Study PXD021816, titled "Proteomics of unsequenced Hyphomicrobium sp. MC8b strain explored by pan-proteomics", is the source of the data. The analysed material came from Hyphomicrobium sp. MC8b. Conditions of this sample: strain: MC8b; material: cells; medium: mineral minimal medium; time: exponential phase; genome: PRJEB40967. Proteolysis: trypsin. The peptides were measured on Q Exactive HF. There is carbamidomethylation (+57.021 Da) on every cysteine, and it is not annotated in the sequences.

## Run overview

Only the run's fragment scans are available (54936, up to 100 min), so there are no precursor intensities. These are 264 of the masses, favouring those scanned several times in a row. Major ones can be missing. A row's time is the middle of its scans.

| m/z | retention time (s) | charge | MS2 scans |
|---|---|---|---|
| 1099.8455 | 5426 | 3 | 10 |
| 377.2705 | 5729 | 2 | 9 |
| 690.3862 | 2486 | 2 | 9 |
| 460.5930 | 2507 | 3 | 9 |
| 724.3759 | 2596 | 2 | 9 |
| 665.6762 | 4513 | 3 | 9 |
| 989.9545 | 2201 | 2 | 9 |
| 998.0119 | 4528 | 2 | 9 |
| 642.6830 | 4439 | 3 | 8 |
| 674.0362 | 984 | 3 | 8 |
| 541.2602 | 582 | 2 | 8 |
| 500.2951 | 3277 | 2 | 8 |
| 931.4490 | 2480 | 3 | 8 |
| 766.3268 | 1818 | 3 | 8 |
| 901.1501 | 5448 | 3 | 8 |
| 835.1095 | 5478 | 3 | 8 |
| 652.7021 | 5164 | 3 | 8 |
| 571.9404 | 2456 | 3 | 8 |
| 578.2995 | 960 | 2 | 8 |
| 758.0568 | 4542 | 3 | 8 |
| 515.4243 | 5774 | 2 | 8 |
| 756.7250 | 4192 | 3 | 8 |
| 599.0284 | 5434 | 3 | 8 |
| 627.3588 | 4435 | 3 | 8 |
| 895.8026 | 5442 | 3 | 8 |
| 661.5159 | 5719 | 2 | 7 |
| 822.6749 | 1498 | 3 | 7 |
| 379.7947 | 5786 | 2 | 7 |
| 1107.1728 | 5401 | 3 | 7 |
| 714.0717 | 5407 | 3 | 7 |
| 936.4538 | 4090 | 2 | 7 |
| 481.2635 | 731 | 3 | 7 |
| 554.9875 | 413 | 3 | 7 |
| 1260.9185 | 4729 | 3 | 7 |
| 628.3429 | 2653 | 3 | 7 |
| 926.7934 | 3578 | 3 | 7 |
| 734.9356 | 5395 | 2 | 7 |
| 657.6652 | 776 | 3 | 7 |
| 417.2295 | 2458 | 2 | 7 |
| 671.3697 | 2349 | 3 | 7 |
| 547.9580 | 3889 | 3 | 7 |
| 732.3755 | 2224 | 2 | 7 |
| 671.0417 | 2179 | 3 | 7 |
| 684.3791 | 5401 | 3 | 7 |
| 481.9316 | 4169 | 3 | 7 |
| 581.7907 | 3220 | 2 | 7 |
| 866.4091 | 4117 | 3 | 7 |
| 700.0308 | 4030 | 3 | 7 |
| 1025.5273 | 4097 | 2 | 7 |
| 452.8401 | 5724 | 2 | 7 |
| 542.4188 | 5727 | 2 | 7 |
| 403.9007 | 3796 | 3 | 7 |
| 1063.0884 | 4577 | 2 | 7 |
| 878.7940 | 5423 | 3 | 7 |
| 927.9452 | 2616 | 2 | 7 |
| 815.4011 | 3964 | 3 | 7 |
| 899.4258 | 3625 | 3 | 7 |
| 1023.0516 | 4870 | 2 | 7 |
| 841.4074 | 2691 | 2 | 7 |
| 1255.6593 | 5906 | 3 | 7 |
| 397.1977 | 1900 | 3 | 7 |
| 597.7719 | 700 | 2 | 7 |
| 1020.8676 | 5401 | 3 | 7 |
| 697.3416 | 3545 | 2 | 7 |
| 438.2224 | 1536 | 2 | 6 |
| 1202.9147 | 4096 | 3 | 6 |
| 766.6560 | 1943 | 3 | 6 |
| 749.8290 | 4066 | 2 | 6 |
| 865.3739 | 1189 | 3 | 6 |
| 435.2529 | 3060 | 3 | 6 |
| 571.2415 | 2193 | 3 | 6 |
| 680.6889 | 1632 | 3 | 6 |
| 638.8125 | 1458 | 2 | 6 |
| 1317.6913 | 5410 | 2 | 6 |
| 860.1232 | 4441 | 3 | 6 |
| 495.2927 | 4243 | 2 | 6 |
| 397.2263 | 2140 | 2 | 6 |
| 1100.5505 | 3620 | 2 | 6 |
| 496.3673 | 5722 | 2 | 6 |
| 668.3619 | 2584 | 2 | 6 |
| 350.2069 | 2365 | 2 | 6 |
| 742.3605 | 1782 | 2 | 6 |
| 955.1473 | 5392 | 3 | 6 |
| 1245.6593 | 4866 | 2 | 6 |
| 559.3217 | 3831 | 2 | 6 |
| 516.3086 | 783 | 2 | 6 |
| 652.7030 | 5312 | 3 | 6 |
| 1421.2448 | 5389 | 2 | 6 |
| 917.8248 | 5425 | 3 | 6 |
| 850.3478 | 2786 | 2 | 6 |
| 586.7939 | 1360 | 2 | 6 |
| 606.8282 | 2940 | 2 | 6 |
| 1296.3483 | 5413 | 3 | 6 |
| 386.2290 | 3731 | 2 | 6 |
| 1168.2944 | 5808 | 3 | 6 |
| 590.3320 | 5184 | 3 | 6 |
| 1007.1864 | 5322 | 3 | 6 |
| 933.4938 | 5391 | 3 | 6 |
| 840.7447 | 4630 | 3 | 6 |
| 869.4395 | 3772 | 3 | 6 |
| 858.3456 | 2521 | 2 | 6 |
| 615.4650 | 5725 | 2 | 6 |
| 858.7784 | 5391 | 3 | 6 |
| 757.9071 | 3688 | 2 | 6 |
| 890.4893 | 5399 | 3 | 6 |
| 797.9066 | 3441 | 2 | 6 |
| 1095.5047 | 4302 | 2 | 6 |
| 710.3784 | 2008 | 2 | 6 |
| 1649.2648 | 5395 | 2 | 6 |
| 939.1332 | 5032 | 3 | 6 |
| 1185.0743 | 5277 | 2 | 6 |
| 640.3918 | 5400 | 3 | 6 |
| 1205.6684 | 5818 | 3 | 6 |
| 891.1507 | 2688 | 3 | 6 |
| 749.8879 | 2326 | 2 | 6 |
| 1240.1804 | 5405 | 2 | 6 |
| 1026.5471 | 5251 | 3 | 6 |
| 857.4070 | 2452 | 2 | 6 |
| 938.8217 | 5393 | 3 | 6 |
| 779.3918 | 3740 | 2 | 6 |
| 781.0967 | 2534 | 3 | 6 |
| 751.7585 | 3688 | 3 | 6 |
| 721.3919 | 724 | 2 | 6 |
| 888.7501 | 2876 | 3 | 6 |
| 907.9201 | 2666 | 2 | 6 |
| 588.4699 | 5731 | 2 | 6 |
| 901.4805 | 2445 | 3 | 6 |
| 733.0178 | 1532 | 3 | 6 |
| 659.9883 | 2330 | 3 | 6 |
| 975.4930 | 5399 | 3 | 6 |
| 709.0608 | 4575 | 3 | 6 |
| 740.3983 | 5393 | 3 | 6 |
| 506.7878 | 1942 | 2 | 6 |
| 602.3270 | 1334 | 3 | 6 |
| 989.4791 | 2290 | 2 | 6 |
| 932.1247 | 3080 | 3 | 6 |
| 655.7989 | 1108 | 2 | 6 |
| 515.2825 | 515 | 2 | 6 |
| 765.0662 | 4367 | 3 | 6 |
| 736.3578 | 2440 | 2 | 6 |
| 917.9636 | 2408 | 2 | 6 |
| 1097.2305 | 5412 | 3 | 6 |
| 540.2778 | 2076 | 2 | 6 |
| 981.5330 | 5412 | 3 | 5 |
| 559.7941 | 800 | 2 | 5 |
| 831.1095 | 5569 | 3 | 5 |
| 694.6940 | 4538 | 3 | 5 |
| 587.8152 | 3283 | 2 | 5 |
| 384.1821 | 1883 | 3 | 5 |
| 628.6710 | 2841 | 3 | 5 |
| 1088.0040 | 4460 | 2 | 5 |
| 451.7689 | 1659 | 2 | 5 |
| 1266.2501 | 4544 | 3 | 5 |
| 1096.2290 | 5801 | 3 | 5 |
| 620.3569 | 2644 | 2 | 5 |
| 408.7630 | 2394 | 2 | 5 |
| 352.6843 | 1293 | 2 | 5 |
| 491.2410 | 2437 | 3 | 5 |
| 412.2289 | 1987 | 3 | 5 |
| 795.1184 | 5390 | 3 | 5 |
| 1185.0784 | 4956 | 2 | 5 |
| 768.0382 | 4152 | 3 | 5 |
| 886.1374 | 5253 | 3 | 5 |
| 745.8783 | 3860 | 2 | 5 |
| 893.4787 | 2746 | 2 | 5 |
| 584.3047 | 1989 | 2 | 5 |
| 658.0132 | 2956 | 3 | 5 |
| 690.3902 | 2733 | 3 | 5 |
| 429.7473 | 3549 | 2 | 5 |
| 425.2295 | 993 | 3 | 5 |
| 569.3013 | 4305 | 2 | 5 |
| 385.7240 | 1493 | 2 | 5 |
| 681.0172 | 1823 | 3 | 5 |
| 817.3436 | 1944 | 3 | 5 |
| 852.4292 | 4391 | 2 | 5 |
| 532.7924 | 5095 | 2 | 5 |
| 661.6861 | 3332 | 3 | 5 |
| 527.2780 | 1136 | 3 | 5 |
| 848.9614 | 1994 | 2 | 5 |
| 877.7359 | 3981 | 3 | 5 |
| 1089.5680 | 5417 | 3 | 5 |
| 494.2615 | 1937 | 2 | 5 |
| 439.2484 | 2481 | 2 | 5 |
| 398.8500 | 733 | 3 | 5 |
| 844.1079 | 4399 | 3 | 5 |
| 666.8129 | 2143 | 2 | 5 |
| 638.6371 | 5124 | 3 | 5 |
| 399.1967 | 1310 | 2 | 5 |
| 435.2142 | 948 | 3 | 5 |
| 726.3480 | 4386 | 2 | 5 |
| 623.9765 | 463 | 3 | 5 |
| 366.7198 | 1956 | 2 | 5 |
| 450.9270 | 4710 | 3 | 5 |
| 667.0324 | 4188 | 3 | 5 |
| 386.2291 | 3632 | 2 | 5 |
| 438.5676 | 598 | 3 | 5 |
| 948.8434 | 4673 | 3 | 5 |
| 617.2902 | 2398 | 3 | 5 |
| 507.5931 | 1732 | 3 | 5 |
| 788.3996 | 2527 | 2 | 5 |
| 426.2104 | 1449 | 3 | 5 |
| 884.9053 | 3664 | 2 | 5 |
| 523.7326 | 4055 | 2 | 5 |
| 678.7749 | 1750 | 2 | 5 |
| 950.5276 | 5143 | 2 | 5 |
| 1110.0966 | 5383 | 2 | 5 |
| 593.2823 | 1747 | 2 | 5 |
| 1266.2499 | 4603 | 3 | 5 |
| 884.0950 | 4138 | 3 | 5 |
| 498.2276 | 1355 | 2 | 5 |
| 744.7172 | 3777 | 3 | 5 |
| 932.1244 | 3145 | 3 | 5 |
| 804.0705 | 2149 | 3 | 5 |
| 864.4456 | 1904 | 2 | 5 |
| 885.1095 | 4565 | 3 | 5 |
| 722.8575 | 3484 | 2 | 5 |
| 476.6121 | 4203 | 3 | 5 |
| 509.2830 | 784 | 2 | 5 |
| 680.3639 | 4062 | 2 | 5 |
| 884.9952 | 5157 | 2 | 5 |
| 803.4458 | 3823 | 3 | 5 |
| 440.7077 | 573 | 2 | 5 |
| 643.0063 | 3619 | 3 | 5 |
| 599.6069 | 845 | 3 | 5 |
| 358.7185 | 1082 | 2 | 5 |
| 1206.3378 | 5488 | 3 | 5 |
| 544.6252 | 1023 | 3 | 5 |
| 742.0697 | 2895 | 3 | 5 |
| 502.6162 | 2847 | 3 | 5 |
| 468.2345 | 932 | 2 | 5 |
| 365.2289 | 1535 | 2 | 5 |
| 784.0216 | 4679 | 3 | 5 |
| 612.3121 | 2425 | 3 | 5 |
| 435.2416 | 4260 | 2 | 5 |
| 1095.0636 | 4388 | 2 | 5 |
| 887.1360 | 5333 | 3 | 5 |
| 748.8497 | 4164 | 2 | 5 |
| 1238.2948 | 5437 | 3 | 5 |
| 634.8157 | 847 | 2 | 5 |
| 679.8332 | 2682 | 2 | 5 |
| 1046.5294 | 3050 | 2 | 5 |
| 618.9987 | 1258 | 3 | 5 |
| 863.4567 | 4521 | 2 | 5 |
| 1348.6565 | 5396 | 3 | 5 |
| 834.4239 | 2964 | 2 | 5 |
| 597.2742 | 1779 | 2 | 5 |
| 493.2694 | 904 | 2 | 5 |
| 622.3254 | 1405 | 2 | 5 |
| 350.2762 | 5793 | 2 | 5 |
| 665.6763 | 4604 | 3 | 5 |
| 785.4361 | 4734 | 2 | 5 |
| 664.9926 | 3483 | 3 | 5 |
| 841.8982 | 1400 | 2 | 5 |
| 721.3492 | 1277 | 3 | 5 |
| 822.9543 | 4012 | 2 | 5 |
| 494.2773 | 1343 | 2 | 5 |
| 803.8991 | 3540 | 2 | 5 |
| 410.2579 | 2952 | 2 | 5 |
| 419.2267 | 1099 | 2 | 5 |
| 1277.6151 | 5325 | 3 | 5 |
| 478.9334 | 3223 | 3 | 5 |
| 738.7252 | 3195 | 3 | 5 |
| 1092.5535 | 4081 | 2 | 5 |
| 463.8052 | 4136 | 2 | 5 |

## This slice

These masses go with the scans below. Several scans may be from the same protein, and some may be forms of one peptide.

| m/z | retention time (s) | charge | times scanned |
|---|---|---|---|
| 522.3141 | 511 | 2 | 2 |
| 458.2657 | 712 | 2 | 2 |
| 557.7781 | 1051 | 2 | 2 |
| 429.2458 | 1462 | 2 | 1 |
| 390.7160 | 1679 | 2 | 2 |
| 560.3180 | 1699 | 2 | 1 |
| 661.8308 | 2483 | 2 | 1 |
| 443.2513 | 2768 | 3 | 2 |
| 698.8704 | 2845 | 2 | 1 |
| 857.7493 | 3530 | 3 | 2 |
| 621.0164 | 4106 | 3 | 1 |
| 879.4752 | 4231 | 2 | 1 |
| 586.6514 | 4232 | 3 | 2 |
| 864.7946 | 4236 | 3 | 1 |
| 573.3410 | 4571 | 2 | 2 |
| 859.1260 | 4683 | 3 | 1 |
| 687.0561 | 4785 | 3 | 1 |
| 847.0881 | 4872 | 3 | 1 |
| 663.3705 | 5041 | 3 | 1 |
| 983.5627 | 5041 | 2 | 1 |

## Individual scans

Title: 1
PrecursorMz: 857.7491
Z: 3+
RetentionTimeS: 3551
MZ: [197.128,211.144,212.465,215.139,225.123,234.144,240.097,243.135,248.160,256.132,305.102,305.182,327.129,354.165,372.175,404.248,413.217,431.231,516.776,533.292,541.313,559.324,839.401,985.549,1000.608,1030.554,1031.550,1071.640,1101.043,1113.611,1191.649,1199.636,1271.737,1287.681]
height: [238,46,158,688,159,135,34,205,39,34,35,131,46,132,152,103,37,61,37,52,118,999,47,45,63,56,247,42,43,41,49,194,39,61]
Best candidate: EIELEDKFENM[Oxidation]GAQM[Oxidation]LKEVASK (confidence 90%)
What each peak is: 215.14 is a2; 225.12 is b2-H2O; 234.14 is y2; 243.14 is b2; 305.18 is y3; 354.17 is b3-H2O; 372.18 is b3; 404.25 is y4; 516.78 is y9-NH3++; 533.29 is y5; 1031.55 is y9-H2O

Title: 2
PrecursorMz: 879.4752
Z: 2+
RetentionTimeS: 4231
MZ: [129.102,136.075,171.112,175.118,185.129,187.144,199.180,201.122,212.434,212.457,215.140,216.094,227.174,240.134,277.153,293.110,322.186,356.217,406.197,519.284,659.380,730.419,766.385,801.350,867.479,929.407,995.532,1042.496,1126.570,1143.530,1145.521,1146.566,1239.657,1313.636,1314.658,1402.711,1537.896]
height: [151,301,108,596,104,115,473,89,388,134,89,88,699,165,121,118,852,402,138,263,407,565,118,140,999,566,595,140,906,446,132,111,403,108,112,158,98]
Best candidate: LLEYLMQHAGQVVTR (confidence 99%)
What each peak is: 136.08 is imm. Y; 175.12 is y1; 199.18 is a2; 201.12 is VT internal; 227.17 is b2; 277.15 is YL internal; 293.11 is EY internal; 356.22 is b3; 406.20 is LEY internal; 519.28 is b4; 659.38 is y6; 730.42 is y7; 766.39 is y13++; 867.48 is y8; 995.53 is y9; 1126.57 is y10; 1239.66 is y11; 1402.71 is y12

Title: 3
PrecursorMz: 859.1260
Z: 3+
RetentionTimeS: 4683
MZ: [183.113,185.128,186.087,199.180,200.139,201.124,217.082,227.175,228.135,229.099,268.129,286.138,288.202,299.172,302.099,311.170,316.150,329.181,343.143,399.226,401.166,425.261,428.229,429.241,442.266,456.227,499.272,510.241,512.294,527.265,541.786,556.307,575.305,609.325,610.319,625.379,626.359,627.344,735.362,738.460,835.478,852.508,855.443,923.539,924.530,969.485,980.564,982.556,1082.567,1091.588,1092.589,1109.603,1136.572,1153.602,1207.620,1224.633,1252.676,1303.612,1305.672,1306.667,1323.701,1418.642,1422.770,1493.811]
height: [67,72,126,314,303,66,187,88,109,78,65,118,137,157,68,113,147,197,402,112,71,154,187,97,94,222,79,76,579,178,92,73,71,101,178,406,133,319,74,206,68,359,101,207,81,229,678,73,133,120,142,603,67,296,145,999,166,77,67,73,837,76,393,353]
Best candidate: AKEIGQPMNIAVVDEGANLISHIR (confidence 99%)
What each peak is: 183.11 is b2-NH3; 185.13 is IA internal; 186.09 is GQ internal; 199.18 is LI-CO internal; 200.14 is b2; 201.12 is IS internal; 227.18 is LI internal; 228.14 is NI internal; 229.10 is PM internal; 288.20 is y2; 299.17 is IGQ internal; 302.10 is DEG internal; 311.17 is b3-H2O; 329.18 is b3; 343.14 is PMN internal; 401.17 is VDEG internal; 425.26 is y3; 428.23 is b8++; 442.27 is b4; 456.23 is PMNI internal; 512.29 is y4; 527.27 is PMNIA internal; 541.79 is b10++; 610.32 is b6-NH3; 625.38 is y5; 627.34 is b6; 738.46 is y6; 835.48 is y7-NH3; 852.51 is y7; 855.44 is b8; 923.54 is y8; 969.49 is b9; 980.56 is y9; 1082.57 is b10; 1091.59 is y10-H2O; 1092.59 is y10-NH3; 1109.60 is y10; 1136.57 is b11-NH3; 1153.60 is b11; 1207.62 is y11-NH3; 1224.63 is y11; 1252.68 is b12; 1305.67 is y12-H2O; 1306.67 is y12-NH3; 1323.70 is y12; 1422.77 is y13; 1493.81 is y14

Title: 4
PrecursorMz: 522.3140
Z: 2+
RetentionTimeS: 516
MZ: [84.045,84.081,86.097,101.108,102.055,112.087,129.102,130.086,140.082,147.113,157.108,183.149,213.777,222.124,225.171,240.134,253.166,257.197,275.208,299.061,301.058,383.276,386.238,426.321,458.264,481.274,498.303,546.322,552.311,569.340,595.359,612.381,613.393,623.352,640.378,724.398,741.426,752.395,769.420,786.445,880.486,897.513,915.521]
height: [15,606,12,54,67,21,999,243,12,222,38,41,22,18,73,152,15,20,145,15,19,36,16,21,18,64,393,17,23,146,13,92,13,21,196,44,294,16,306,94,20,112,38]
Best candidate: RIIDAAEKK (confidence 99%)
What each peak is: 84.05 is imm. E-H2O; 84.08 is imm. K-NH3; 86.10 is imm. L/I; 101.11 is imm. K; 102.06 is imm. E; 112.09 is imm. R-NH3; 129.10 is y1-H2O; 130.09 is y1-NH3; 147.11 is y1; 253.17 is b2-NH3; 257.20 is y2-H2O; 275.21 is y2; 383.28 is b3; 386.24 is y3-H2O; 458.26 is y4-NH3; 481.27 is b4-NH3; 498.30 is b4; 546.32 is y5; 552.31 is b5-NH3; 569.34 is b5; 612.38 is a6; 623.35 is b6-NH3; 640.38 is b6; 741.43 is a7; 752.40 is b7-NH3; 769.42 is b7; 880.49 is b8-NH3; 897.51 is b8

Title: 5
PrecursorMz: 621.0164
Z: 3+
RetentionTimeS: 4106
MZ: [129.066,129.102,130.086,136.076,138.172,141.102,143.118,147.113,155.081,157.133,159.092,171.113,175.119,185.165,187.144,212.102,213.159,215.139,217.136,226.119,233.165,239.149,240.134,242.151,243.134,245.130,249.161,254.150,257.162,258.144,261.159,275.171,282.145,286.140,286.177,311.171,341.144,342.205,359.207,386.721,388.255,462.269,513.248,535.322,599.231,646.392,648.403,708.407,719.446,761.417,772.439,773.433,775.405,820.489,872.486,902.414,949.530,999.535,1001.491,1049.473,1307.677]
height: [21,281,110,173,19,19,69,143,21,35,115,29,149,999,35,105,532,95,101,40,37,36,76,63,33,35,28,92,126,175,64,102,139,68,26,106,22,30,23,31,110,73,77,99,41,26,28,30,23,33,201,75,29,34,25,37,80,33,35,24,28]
Best candidate: VLVIEDDKETALFLQK (confidence 99%)
What each peak is: 129.10 is y1-H2O; 130.09 is y1-NH3; 147.11 is y1; 185.17 is a2; 213.16 is b2; 215.14 is IE-CO internal; 233.17 is LF-CO internal; 242.15 is LQ internal; 243.13 is IE internal; 257.16 is y2-H2O; 258.14 is y2-NH3; 261.16 is LF internal; 275.17 is y2; 286.18 is TAL internal; 388.26 is y3; 535.32 is y4; 648.40 is y5; 719.45 is y6; 775.41 is y13++; 820.49 is y7; 872.49 is y15-H2O++; 949.53 is y8; 1307.68 is y11

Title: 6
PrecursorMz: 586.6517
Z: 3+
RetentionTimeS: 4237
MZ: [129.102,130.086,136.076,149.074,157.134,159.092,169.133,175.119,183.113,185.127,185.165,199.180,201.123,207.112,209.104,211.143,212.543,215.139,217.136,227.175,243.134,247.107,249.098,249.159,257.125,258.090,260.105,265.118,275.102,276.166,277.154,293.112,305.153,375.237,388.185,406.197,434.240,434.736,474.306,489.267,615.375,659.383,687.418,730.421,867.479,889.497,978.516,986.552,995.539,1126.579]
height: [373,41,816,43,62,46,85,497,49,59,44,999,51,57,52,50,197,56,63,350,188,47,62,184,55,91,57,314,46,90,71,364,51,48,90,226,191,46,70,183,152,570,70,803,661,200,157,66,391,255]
The same neutral mass as scan 2, in a different charge state and at about the same time. The peaks in common include scan 2's b2, y1, y6, y7, y8, y9 and y10.
Best candidate: LLEYLMQHAGQVVTR (confidence 99%)
What each peak is: 136.08 is imm. Y; 175.12 is y1; 183.11 is VT-H2O internal; 199.18 is a2; 201.12 is VT internal; 209.10 is HA internal; 215.14 is LE-CO internal; 227.18 is b2; 243.13 is LE internal; 249.16 is YL-CO internal; 257.13 is AGQ internal; 260.11 is MQ internal; 265.12 is EY-CO internal; 275.10 is EY-H2O internal; 276.17 is y2; 277.15 is YL internal; 293.11 is EY internal; 375.24 is y3; 388.19 is LEY-H2O internal; 406.20 is LEY internal; 434.24 is y8++; 474.31 is y4; 489.27 is y9-H2O++; 659.38 is y6; 730.42 is y7; 867.48 is y8; 978.52 is y9-NH3; 995.54 is y9; 1126.58 is y10

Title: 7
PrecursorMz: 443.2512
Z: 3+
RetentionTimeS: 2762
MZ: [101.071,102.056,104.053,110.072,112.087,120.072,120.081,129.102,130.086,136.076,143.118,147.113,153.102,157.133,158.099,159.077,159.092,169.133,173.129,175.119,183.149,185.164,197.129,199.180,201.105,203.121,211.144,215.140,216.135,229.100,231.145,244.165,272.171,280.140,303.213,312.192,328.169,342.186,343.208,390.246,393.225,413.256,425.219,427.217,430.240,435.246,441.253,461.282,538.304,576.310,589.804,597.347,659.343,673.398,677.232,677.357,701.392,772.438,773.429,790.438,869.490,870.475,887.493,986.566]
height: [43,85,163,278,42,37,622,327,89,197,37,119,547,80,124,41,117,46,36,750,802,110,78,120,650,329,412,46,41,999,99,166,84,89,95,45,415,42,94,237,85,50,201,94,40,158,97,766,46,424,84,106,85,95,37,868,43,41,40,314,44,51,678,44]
Best candidate: LPMVPISESARK (confidence 98%)
What each peak is: 102.06 is imm. E; 104.05 is imm. M; 112.09 is imm. R-NH3; 129.10 is y1-H2O; 130.09 is y1-NH3; 147.11 is y1; 183.15 is a2; 211.14 is b2; 231.15 is y4++; 303.21 is y2; 328.17 is PMV internal; 342.19 is b3; 413.26 is a4; 425.22 is PMVP internal; 427.22 is PISE internal; 435.25 is y8-H2O++; 441.25 is b4; 461.28 is y4; 538.30 is b5; 659.34 is y6-H2O; 677.36 is y6; 790.44 is y7; 869.49 is y8-H2O; 870.48 is y8-NH3; 887.49 is y8; 986.57 is y9

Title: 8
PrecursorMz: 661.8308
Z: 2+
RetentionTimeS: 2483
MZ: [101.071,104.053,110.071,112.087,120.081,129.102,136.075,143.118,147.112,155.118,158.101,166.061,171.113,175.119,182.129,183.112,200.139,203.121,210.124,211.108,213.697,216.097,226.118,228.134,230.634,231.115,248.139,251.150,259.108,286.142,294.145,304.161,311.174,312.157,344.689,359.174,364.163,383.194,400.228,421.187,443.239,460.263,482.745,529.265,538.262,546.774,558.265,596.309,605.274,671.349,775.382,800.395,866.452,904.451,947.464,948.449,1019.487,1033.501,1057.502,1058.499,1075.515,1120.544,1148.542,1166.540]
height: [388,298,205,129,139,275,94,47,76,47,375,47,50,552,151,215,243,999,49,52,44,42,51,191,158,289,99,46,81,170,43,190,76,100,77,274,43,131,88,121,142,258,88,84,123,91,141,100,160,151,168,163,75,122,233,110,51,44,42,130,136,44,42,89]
Best candidate: no reliable match

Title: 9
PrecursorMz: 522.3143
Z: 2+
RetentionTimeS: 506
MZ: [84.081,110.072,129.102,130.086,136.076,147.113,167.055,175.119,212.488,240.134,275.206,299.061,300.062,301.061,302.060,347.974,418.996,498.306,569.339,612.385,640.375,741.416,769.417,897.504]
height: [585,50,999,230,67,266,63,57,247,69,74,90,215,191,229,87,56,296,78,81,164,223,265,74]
Same precursor as scan 4 and at about the same time. The peaks in common include scan 4's b4, b5, b6, b7, b8, y1 and y2.
Best candidate: RIIDAAEKK (confidence 99%)
What each peak is: 84.08 is imm. K-NH3; 129.10 is y1-H2O; 130.09 is y1-NH3; 147.11 is y1; 275.21 is y2; 498.31 is b4; 569.34 is b5; 640.38 is b6; 769.42 is b7; 897.50 is b8

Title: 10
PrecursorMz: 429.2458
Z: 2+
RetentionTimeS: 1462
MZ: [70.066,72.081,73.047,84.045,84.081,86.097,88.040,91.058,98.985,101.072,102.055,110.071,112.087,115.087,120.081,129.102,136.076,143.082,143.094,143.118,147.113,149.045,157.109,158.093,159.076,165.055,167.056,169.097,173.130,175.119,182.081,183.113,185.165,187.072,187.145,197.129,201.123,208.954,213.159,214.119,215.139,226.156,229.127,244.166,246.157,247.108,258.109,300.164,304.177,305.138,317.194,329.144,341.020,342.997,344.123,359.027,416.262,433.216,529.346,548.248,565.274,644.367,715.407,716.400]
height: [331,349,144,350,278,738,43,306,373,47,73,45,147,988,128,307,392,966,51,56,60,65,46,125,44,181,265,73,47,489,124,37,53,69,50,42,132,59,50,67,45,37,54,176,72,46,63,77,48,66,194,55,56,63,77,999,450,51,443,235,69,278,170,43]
Best candidate: AAADIVAAR (confidence 99%)
What each peak is: 72.08 is imm. V; 86.10 is imm. L/I; 88.04 is imm. D; 112.09 is imm. R-NH3; 115.09 is a2; 143.08 is b2; 157.11 is y1-H2O; 158.09 is y1-NH3; 159.08 is AD-CO internal; 175.12 is y1; 185.17 is IV-CO internal; 187.07 is AD internal; 213.16 is IV internal; 214.12 is b3; 229.13 is y2-NH3; 246.16 is y2; 258.11 is AAD internal; 300.16 is y3-NH3; 317.19 is y3; 329.14 is b4; 416.26 is y4; 529.35 is y5; 644.37 is y6; 715.41 is y7

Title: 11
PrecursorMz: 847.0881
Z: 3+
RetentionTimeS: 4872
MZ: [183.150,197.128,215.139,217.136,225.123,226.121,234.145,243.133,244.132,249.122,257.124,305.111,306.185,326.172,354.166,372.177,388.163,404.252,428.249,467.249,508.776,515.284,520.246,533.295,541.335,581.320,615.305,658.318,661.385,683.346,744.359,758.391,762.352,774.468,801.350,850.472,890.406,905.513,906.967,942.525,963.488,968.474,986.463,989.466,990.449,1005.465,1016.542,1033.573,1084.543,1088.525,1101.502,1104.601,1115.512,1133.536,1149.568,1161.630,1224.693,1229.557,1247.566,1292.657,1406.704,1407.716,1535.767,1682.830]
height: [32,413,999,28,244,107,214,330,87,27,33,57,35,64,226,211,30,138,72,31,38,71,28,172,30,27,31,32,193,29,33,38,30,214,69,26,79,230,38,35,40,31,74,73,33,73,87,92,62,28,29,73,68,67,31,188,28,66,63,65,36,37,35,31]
Against scan 1, this peptide measures about 31.98 Da lighter. The peaks in common include that scan's b2, b3, y2, y4 and y5.
Best candidate: EIELEDKFENMGAQMLKEVASK (confidence 99%)
What each peak is: 215.14 is a2; 225.12 is b2-H2O; 234.15 is y2; 243.13 is b2; 257.12 is GAQ internal; 354.17 is b3-H2O; 372.18 is b3; 388.16 is MGAQ internal; 404.25 is y4; 428.25 is KEVA internal; 467.25 is b4-H2O; 508.78 is y9-NH3++; 515.28 is y5-H2O; 533.30 is y5; 581.32 is y11++; 661.39 is y6; 774.47 is y7; 905.51 is y8; 963.49 is y17++; 986.46 is b8-H2O; 1016.54 is y9-NH3; 1033.57 is y9; 1084.54 is y19++; 1104.60 is y10; 1115.51 is b9-H2O; 1133.54 is b9; 1161.63 is y11; 1229.56 is b10-H2O; 1247.57 is b10; 1292.66 is y12; 1406.70 is y13; 1407.72 is y13 isotope; 1535.77 is y14; 1682.83 is y15

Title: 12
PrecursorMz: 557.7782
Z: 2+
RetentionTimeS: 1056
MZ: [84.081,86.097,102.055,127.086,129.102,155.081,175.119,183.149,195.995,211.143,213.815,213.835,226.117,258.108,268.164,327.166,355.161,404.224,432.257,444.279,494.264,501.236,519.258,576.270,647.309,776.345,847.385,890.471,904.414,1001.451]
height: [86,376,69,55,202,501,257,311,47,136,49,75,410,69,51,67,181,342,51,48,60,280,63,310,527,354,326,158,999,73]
Best candidate: LPGGE[Methyl]TGDQAR (confidence 80%)
What each peak is: 86.10 is imm. L/I; 127.09 is PG-CO internal; 155.08 is PG internal; 175.12 is y1; 183.15 is a2; 211.14 is b2; 258.11 is GGE[Methyl] internal; 268.16 is b3; 355.16 is PGGE[Methyl] internal; 501.24 is y10++; 647.31 is y6; 847.39 is y8; 904.41 is y9; 1001.45 is y10

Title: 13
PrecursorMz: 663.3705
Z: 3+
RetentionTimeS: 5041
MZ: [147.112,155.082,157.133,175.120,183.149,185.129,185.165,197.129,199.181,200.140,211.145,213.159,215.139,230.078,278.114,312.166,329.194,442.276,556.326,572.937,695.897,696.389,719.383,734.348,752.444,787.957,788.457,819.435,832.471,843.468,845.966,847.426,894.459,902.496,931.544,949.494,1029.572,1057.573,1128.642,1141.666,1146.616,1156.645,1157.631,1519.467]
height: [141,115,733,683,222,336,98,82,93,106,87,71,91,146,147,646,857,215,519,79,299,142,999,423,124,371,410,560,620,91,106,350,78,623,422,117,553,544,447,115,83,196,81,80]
Best candidate: unidentified

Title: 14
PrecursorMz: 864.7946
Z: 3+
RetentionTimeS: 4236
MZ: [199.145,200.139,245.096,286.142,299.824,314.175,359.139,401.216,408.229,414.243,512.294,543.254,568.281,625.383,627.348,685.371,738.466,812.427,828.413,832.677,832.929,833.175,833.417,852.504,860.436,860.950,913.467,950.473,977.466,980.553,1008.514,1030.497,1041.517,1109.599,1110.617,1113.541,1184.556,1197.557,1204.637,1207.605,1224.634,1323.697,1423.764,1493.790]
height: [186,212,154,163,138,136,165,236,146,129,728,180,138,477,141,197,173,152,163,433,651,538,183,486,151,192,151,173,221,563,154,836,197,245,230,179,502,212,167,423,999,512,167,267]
Best candidate: AKEIGQPM[Oxidation]NIAVVDEGANLISHIR picked at isotope +1 (confidence 80%) / AKEIGQP[Oxidation]MNIAVVDEGANLISHIR picked at isotope +1 (confidence 5%)
What each peak is, taking the likeliest candidate: 199.15 is VV internal; 200.14 is b2; 245.10 is PM[Oxidation] internal; 314.18 is b6++; 359.14 is PM[Oxidation]N internal; 408.23 is y3-NH3; 512.29 is y4; 625.38 is y5; 627.35 is b6; 738.47 is y6; 852.50 is y7; 980.55 is y9; 1109.60 is y10; 1207.61 is y11-NH3; 1224.63 is y11; 1323.70 is y12; 1493.79 is y14

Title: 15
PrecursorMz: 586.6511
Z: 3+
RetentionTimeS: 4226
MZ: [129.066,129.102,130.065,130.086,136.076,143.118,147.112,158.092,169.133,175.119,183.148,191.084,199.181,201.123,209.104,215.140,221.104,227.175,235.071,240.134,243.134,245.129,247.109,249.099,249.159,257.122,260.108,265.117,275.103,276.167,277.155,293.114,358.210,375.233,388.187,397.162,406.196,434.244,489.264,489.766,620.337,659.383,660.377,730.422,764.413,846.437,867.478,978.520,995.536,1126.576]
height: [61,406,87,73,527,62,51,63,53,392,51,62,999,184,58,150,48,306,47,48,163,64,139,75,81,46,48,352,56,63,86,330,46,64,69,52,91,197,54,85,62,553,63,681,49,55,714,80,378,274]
The same precursor as scan 6 and at about the same time. Recurring here: scan 6's y2, y3, y6, y7, y8, y8++, y9 and y10.
Best candidate: LLEYLMQHAGQVVTR (confidence 99%)
What each peak is: 129.07 is AG internal; 136.08 is imm. Y; 158.09 is y1-NH3; 175.12 is y1; 199.18 is a2; 201.12 is VT internal; 209.10 is HA internal; 215.14 is LE-CO internal; 227.18 is b2; 243.13 is LE internal; 249.16 is YL-CO internal; 257.12 is AGQ internal; 260.11 is MQ internal; 265.12 is EY-CO internal; 275.10 is EY-H2O internal; 276.17 is y2; 277.16 is YL internal; 293.11 is EY internal; 358.21 is y3-NH3; 375.23 is y3; 388.19 is LEY-H2O internal; 397.16 is MQH internal; 406.20 is LEY internal; 434.24 is y8++; 489.26 is y9-H2O++; 620.34 is y11++; 659.38 is y6; 730.42 is y7; 867.48 is y8; 978.52 is y9-NH3; 995.54 is y9; 1126.58 is y10

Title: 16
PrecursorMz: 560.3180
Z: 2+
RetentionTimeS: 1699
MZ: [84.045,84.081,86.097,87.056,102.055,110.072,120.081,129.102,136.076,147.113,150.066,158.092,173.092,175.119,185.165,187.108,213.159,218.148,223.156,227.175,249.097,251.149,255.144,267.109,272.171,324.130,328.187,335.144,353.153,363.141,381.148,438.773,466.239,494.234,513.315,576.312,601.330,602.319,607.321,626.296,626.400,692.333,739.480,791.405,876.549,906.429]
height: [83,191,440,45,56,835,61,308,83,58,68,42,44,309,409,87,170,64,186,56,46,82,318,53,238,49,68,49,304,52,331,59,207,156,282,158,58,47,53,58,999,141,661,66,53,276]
Best candidate: GGEHILLQPR (confidence 99%)
What each peak is: 84.05 is imm. E-H2O; 86.10 is imm. L/I; 87.06 is a2; 102.06 is imm. E; 110.07 is imm. H; 158.09 is y1-NH3; 175.12 is y1; 223.16 is HI-CO internal; 227.18 is IL internal; 249.10 is EH-H2O internal; 251.15 is HI internal; 255.14 is y2-NH3; 267.11 is EH internal; 272.17 is y2; 324.13 is GEH internal; 363.14 is b4-H2O; 381.15 is b4; 438.77 is y7++; 466.24 is a5; 494.23 is b5; 513.32 is y4; 607.32 is b6; 626.40 is y5; 739.48 is y6; 876.55 is y7

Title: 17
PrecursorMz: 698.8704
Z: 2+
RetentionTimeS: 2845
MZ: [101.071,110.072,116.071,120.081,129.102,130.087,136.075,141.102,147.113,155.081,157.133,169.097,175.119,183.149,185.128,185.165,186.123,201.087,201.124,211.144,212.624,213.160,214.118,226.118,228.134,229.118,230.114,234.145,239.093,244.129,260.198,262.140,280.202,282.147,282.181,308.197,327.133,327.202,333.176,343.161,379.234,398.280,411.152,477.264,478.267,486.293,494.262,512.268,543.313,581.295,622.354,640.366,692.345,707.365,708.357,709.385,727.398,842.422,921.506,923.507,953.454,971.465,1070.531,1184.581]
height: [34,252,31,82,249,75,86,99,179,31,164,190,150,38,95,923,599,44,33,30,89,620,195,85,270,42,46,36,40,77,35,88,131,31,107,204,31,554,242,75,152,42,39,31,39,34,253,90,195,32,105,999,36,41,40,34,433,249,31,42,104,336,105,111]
Best candidate: VLNVEDSPPVAEK (confidence 99%)
What each peak is: 129.10 is y1-H2O; 130.09 is y1-NH3; 147.11 is y1; 185.17 is a2; 186.12 is NV-CO internal; 201.09 is AE internal; 201.12 is VE-CO internal; 213.16 is b2; 214.12 is NV internal; 228.13 is LN internal; 229.12 is VE internal; 282.15 is SPP internal; 327.20 is b3; 343.16 is NVE internal; 494.26 is PPVAE internal; 543.31 is y5; 622.35 is y6-H2O; 640.37 is y6; 709.39 is y7-H2O; 727.40 is y7; 842.42 is y8; 953.45 is y9-H2O; 971.47 is y9; 1070.53 is y10; 1184.58 is y11

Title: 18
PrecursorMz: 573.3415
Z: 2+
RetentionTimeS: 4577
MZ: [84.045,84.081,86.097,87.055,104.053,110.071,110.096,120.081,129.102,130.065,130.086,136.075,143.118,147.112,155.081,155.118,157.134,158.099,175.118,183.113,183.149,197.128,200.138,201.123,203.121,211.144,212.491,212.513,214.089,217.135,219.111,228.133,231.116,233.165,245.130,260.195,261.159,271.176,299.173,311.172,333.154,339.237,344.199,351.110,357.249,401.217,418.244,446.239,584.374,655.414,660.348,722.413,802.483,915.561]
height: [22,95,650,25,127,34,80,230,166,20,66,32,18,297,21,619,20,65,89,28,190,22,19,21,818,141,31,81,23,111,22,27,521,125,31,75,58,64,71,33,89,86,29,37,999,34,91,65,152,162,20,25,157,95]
Best candidate: VMIFAGGIPLK (confidence 99%)
What each peak is: 84.08 is imm. K-NH3; 86.10 is imm. L/I; 104.05 is imm. M; 120.08 is imm. F; 129.10 is y1-H2O; 130.09 is y1-NH3; 147.11 is y1; 183.15 is IP-CO internal; 203.12 is a2; 211.14 is IP internal; 217.14 is MI-CO internal; 219.11 is FA internal; 228.13 is GGI internal; 231.12 is b2; 233.17 is IF-CO internal; 245.13 is MI internal; 260.20 is y2; 261.16 is IF internal; 299.17 is AGGI internal; 333.15 is FAGG internal; 339.24 is y3-H2O; 344.20 is b3; 357.25 is y3; 584.37 is y6; 655.41 is y7; 802.48 is y8; 915.56 is y9

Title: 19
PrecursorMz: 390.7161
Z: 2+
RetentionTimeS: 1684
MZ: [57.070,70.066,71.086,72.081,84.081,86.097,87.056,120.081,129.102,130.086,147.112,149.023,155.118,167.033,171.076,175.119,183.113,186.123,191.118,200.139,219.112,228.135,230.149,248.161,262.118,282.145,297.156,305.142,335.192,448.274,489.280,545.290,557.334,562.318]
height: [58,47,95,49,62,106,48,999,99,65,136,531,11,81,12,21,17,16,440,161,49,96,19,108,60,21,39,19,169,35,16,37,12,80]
Best candidate: AFNISTK (confidence 99%)
What each peak is: 84.08 is imm. K-NH3; 86.10 is imm. L/I; 87.06 is imm. N; 120.08 is imm. F; 129.10 is y1-H2O; 130.09 is y1-NH3; 147.11 is y1; 191.12 is a2; 200.14 is NI-CO internal; 219.11 is b2; 228.14 is NI internal; 230.15 is y2-H2O; 248.16 is y2; 262.12 is FN internal; 335.19 is y3; 448.27 is y4; 545.29 is y5-NH3; 562.32 is y5

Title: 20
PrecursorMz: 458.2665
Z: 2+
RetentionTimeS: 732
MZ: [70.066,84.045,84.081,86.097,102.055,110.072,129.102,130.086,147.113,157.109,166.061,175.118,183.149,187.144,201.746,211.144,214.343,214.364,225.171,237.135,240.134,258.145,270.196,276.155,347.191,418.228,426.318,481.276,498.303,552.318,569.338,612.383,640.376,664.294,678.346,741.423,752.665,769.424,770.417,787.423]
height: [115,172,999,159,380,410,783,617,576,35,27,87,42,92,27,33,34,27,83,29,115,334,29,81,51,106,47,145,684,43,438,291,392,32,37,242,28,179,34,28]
Relative to scan 4, this peptide measures about 128.09 Da lighter. The peaks in common include scan 4's b4, b5, b6, b7 and y1. Moved by the same mass: that scan's y5 to 418.23 (y4 here).
Best candidate: RIIDAAEK (confidence 99%)
What each peak is: 84.05 is imm. E-H2O; 84.08 is imm. K-NH3; 86.10 is imm. L/I; 102.06 is imm. E; 129.10 is y1-H2O; 130.09 is y1-NH3; 147.11 is y1; 258.15 is y2-H2O; 270.20 is b2; 276.16 is y2; 347.19 is y3; 418.23 is y4; 481.28 is b4-NH3; 498.30 is b4; 552.32 is b5-NH3; 569.34 is b5; 612.38 is a6; 640.38 is b6; 741.42 is y7-H2O; 769.42 is b7

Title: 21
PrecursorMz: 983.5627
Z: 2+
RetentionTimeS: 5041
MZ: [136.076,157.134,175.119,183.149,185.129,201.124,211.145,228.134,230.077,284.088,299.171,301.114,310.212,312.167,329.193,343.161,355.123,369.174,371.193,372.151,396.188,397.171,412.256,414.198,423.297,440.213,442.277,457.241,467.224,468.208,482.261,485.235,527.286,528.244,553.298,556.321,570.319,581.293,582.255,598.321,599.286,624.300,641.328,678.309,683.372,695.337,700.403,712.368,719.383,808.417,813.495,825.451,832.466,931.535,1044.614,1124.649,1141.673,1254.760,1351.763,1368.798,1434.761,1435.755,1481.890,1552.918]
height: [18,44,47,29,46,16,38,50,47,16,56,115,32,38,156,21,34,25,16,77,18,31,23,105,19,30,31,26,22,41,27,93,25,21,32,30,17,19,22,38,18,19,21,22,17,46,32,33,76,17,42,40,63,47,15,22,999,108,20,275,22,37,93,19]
Best candidate: AINDAINIPIVIYNIPGR (confidence 99%)
What each peak is: 136.08 is imm. Y; 157.13 is a2; 175.12 is y1; 183.15 is IP-CO internal; 185.13 is b2; 211.15 is IP internal; 228.13 is IN internal; 230.08 is ND internal; 299.17 is b3; 301.11 is NDA internal; 310.21 is PIV internal; 312.17 is y3-NH3; 329.19 is y3; 343.16 is IND internal; 396.19 is b4-H2O; 397.17 is b4-NH3; 412.26 is AINI internal; 414.20 is b4; 423.30 is IPIV internal; 442.28 is y4; 457.24 is a5; 467.22 is b5-H2O; 468.21 is b5-NH3; 485.24 is b5; 556.32 is y5; 581.29 is b6-NH3; 598.32 is b6; 695.34 is b7-NH3; 700.40 is PIVIYN internal; 712.37 is b7; 719.38 is y6; 808.42 is b8-NH3; 825.45 is b8; 832.47 is y7; 931.54 is y8; 1044.61 is y9; 1124.65 is y10-NH3; 1141.67 is y10; 1254.76 is y11; 1351.76 is y12-NH3; 1368.80 is y12; 1481.89 is y13; 1552.92 is y14

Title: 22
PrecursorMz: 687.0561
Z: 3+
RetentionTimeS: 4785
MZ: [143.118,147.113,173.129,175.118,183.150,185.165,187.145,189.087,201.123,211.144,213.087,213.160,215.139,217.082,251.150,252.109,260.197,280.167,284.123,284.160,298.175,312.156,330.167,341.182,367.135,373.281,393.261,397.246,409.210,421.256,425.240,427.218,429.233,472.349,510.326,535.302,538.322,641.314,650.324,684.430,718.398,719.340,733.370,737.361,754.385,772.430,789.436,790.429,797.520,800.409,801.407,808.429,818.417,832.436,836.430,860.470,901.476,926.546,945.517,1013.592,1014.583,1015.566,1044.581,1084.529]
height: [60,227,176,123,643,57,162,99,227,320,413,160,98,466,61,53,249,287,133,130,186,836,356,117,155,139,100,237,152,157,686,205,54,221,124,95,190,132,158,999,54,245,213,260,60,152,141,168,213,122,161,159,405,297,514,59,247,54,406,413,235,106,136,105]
Best candidate: none found

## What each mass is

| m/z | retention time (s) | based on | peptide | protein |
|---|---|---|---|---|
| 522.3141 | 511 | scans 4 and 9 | RIIDAAEKK | Uncharacterized conserved protein GlcG, DUF336 family (A0A1I7NSI8) |
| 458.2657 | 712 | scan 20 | RIIDAAEK | Uncharacterized conserved protein GlcG, DUF336 family (A0A1I7NSI8) |
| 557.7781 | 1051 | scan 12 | LPGGE[Methyl]TGDQAR (uncertain) | - |
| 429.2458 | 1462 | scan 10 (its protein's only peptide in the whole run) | AAADIVAAR | LAO/AO transport system kinase (A0A1I7N3R1) (rests on one peptide) |
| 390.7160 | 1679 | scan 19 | AFNISTK | Uncharacterized conserved protein GlcG, DUF336 family (A0A1I7NSI8) |
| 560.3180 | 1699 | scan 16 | GGEHILLQPR | Two component transcriptional regulator, winged helix family (A0A1I7NWZ6) |
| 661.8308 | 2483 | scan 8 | unassigned | - |
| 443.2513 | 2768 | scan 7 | LPMVPISESARK | dapA |
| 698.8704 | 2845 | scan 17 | VLNVEDSPPVAEK | - |
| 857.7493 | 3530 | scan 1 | EIELEDKFENM[Oxidation]GAQM[Oxidation]LKEVASK | - |
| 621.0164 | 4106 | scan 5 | VLVIEDDKETALFLQK | Two component transcriptional regulator, winged helix family (A0A1I7NWZ6) |
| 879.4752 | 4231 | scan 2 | LLEYLMQHAGQVVTR | Two component transcriptional regulator, winged helix family (A0A1I7NWZ6) |
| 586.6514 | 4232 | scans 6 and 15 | LLEYLMQHAGQVVTR | Two component transcriptional regulator, winged helix family (A0A1I7NWZ6) |
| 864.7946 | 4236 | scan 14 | AKEIGQPM[Oxidation]NIAVVDEGANLISHIR picked at isotope +1 (site uncertain) | Uncharacterized conserved protein GlcG, DUF336 family (A0A1I7NSI8) |
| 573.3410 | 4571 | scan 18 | VMIFAGGIPLK | Uncharacterized conserved protein GlcG, DUF336 family (A0A1I7NSI8) |
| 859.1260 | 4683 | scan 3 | AKEIGQPMNIAVVDEGANLISHIR | Uncharacterized conserved protein GlcG, DUF336 family (A0A1I7NSI8) |
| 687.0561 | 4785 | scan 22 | unassigned | - |
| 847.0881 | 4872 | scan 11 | EIELEDKFENMGAQMLKEVASK | - |
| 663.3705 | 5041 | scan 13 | unassigned | - |
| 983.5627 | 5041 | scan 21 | AINDAINIPIVIYNIPGR | dapA |

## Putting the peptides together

- Scans 2, 5, 6, 15 and 16: 3 peptides of Two component transcriptional regulator, winged helix family (SAMN04488557_4198, A0A1I7NWZ6, Hyphomicrobium facile). These scans cover residues 39-54, 181-190 and 194-208 of its 262 residues.
- Scans 3, 4, 9, 14, 18, 19 and 20: 5 peptides of Uncharacterized conserved protein GlcG, DUF336 family (SAMN04488557_3232, A0A1I7NSI8, Hyphomicrobium facile). These scans cover residues 9-41, 62-68 and 91-101 of its 134 residues.
- Scans 7 and 21: 2 peptides of 4-hydroxy-tetrahydrodipicolinate synthase (dapA, N0BDG3, Hyphomicrobium denitrificans). These scans cover residues 120-137 and 267-278 of its 296 residues.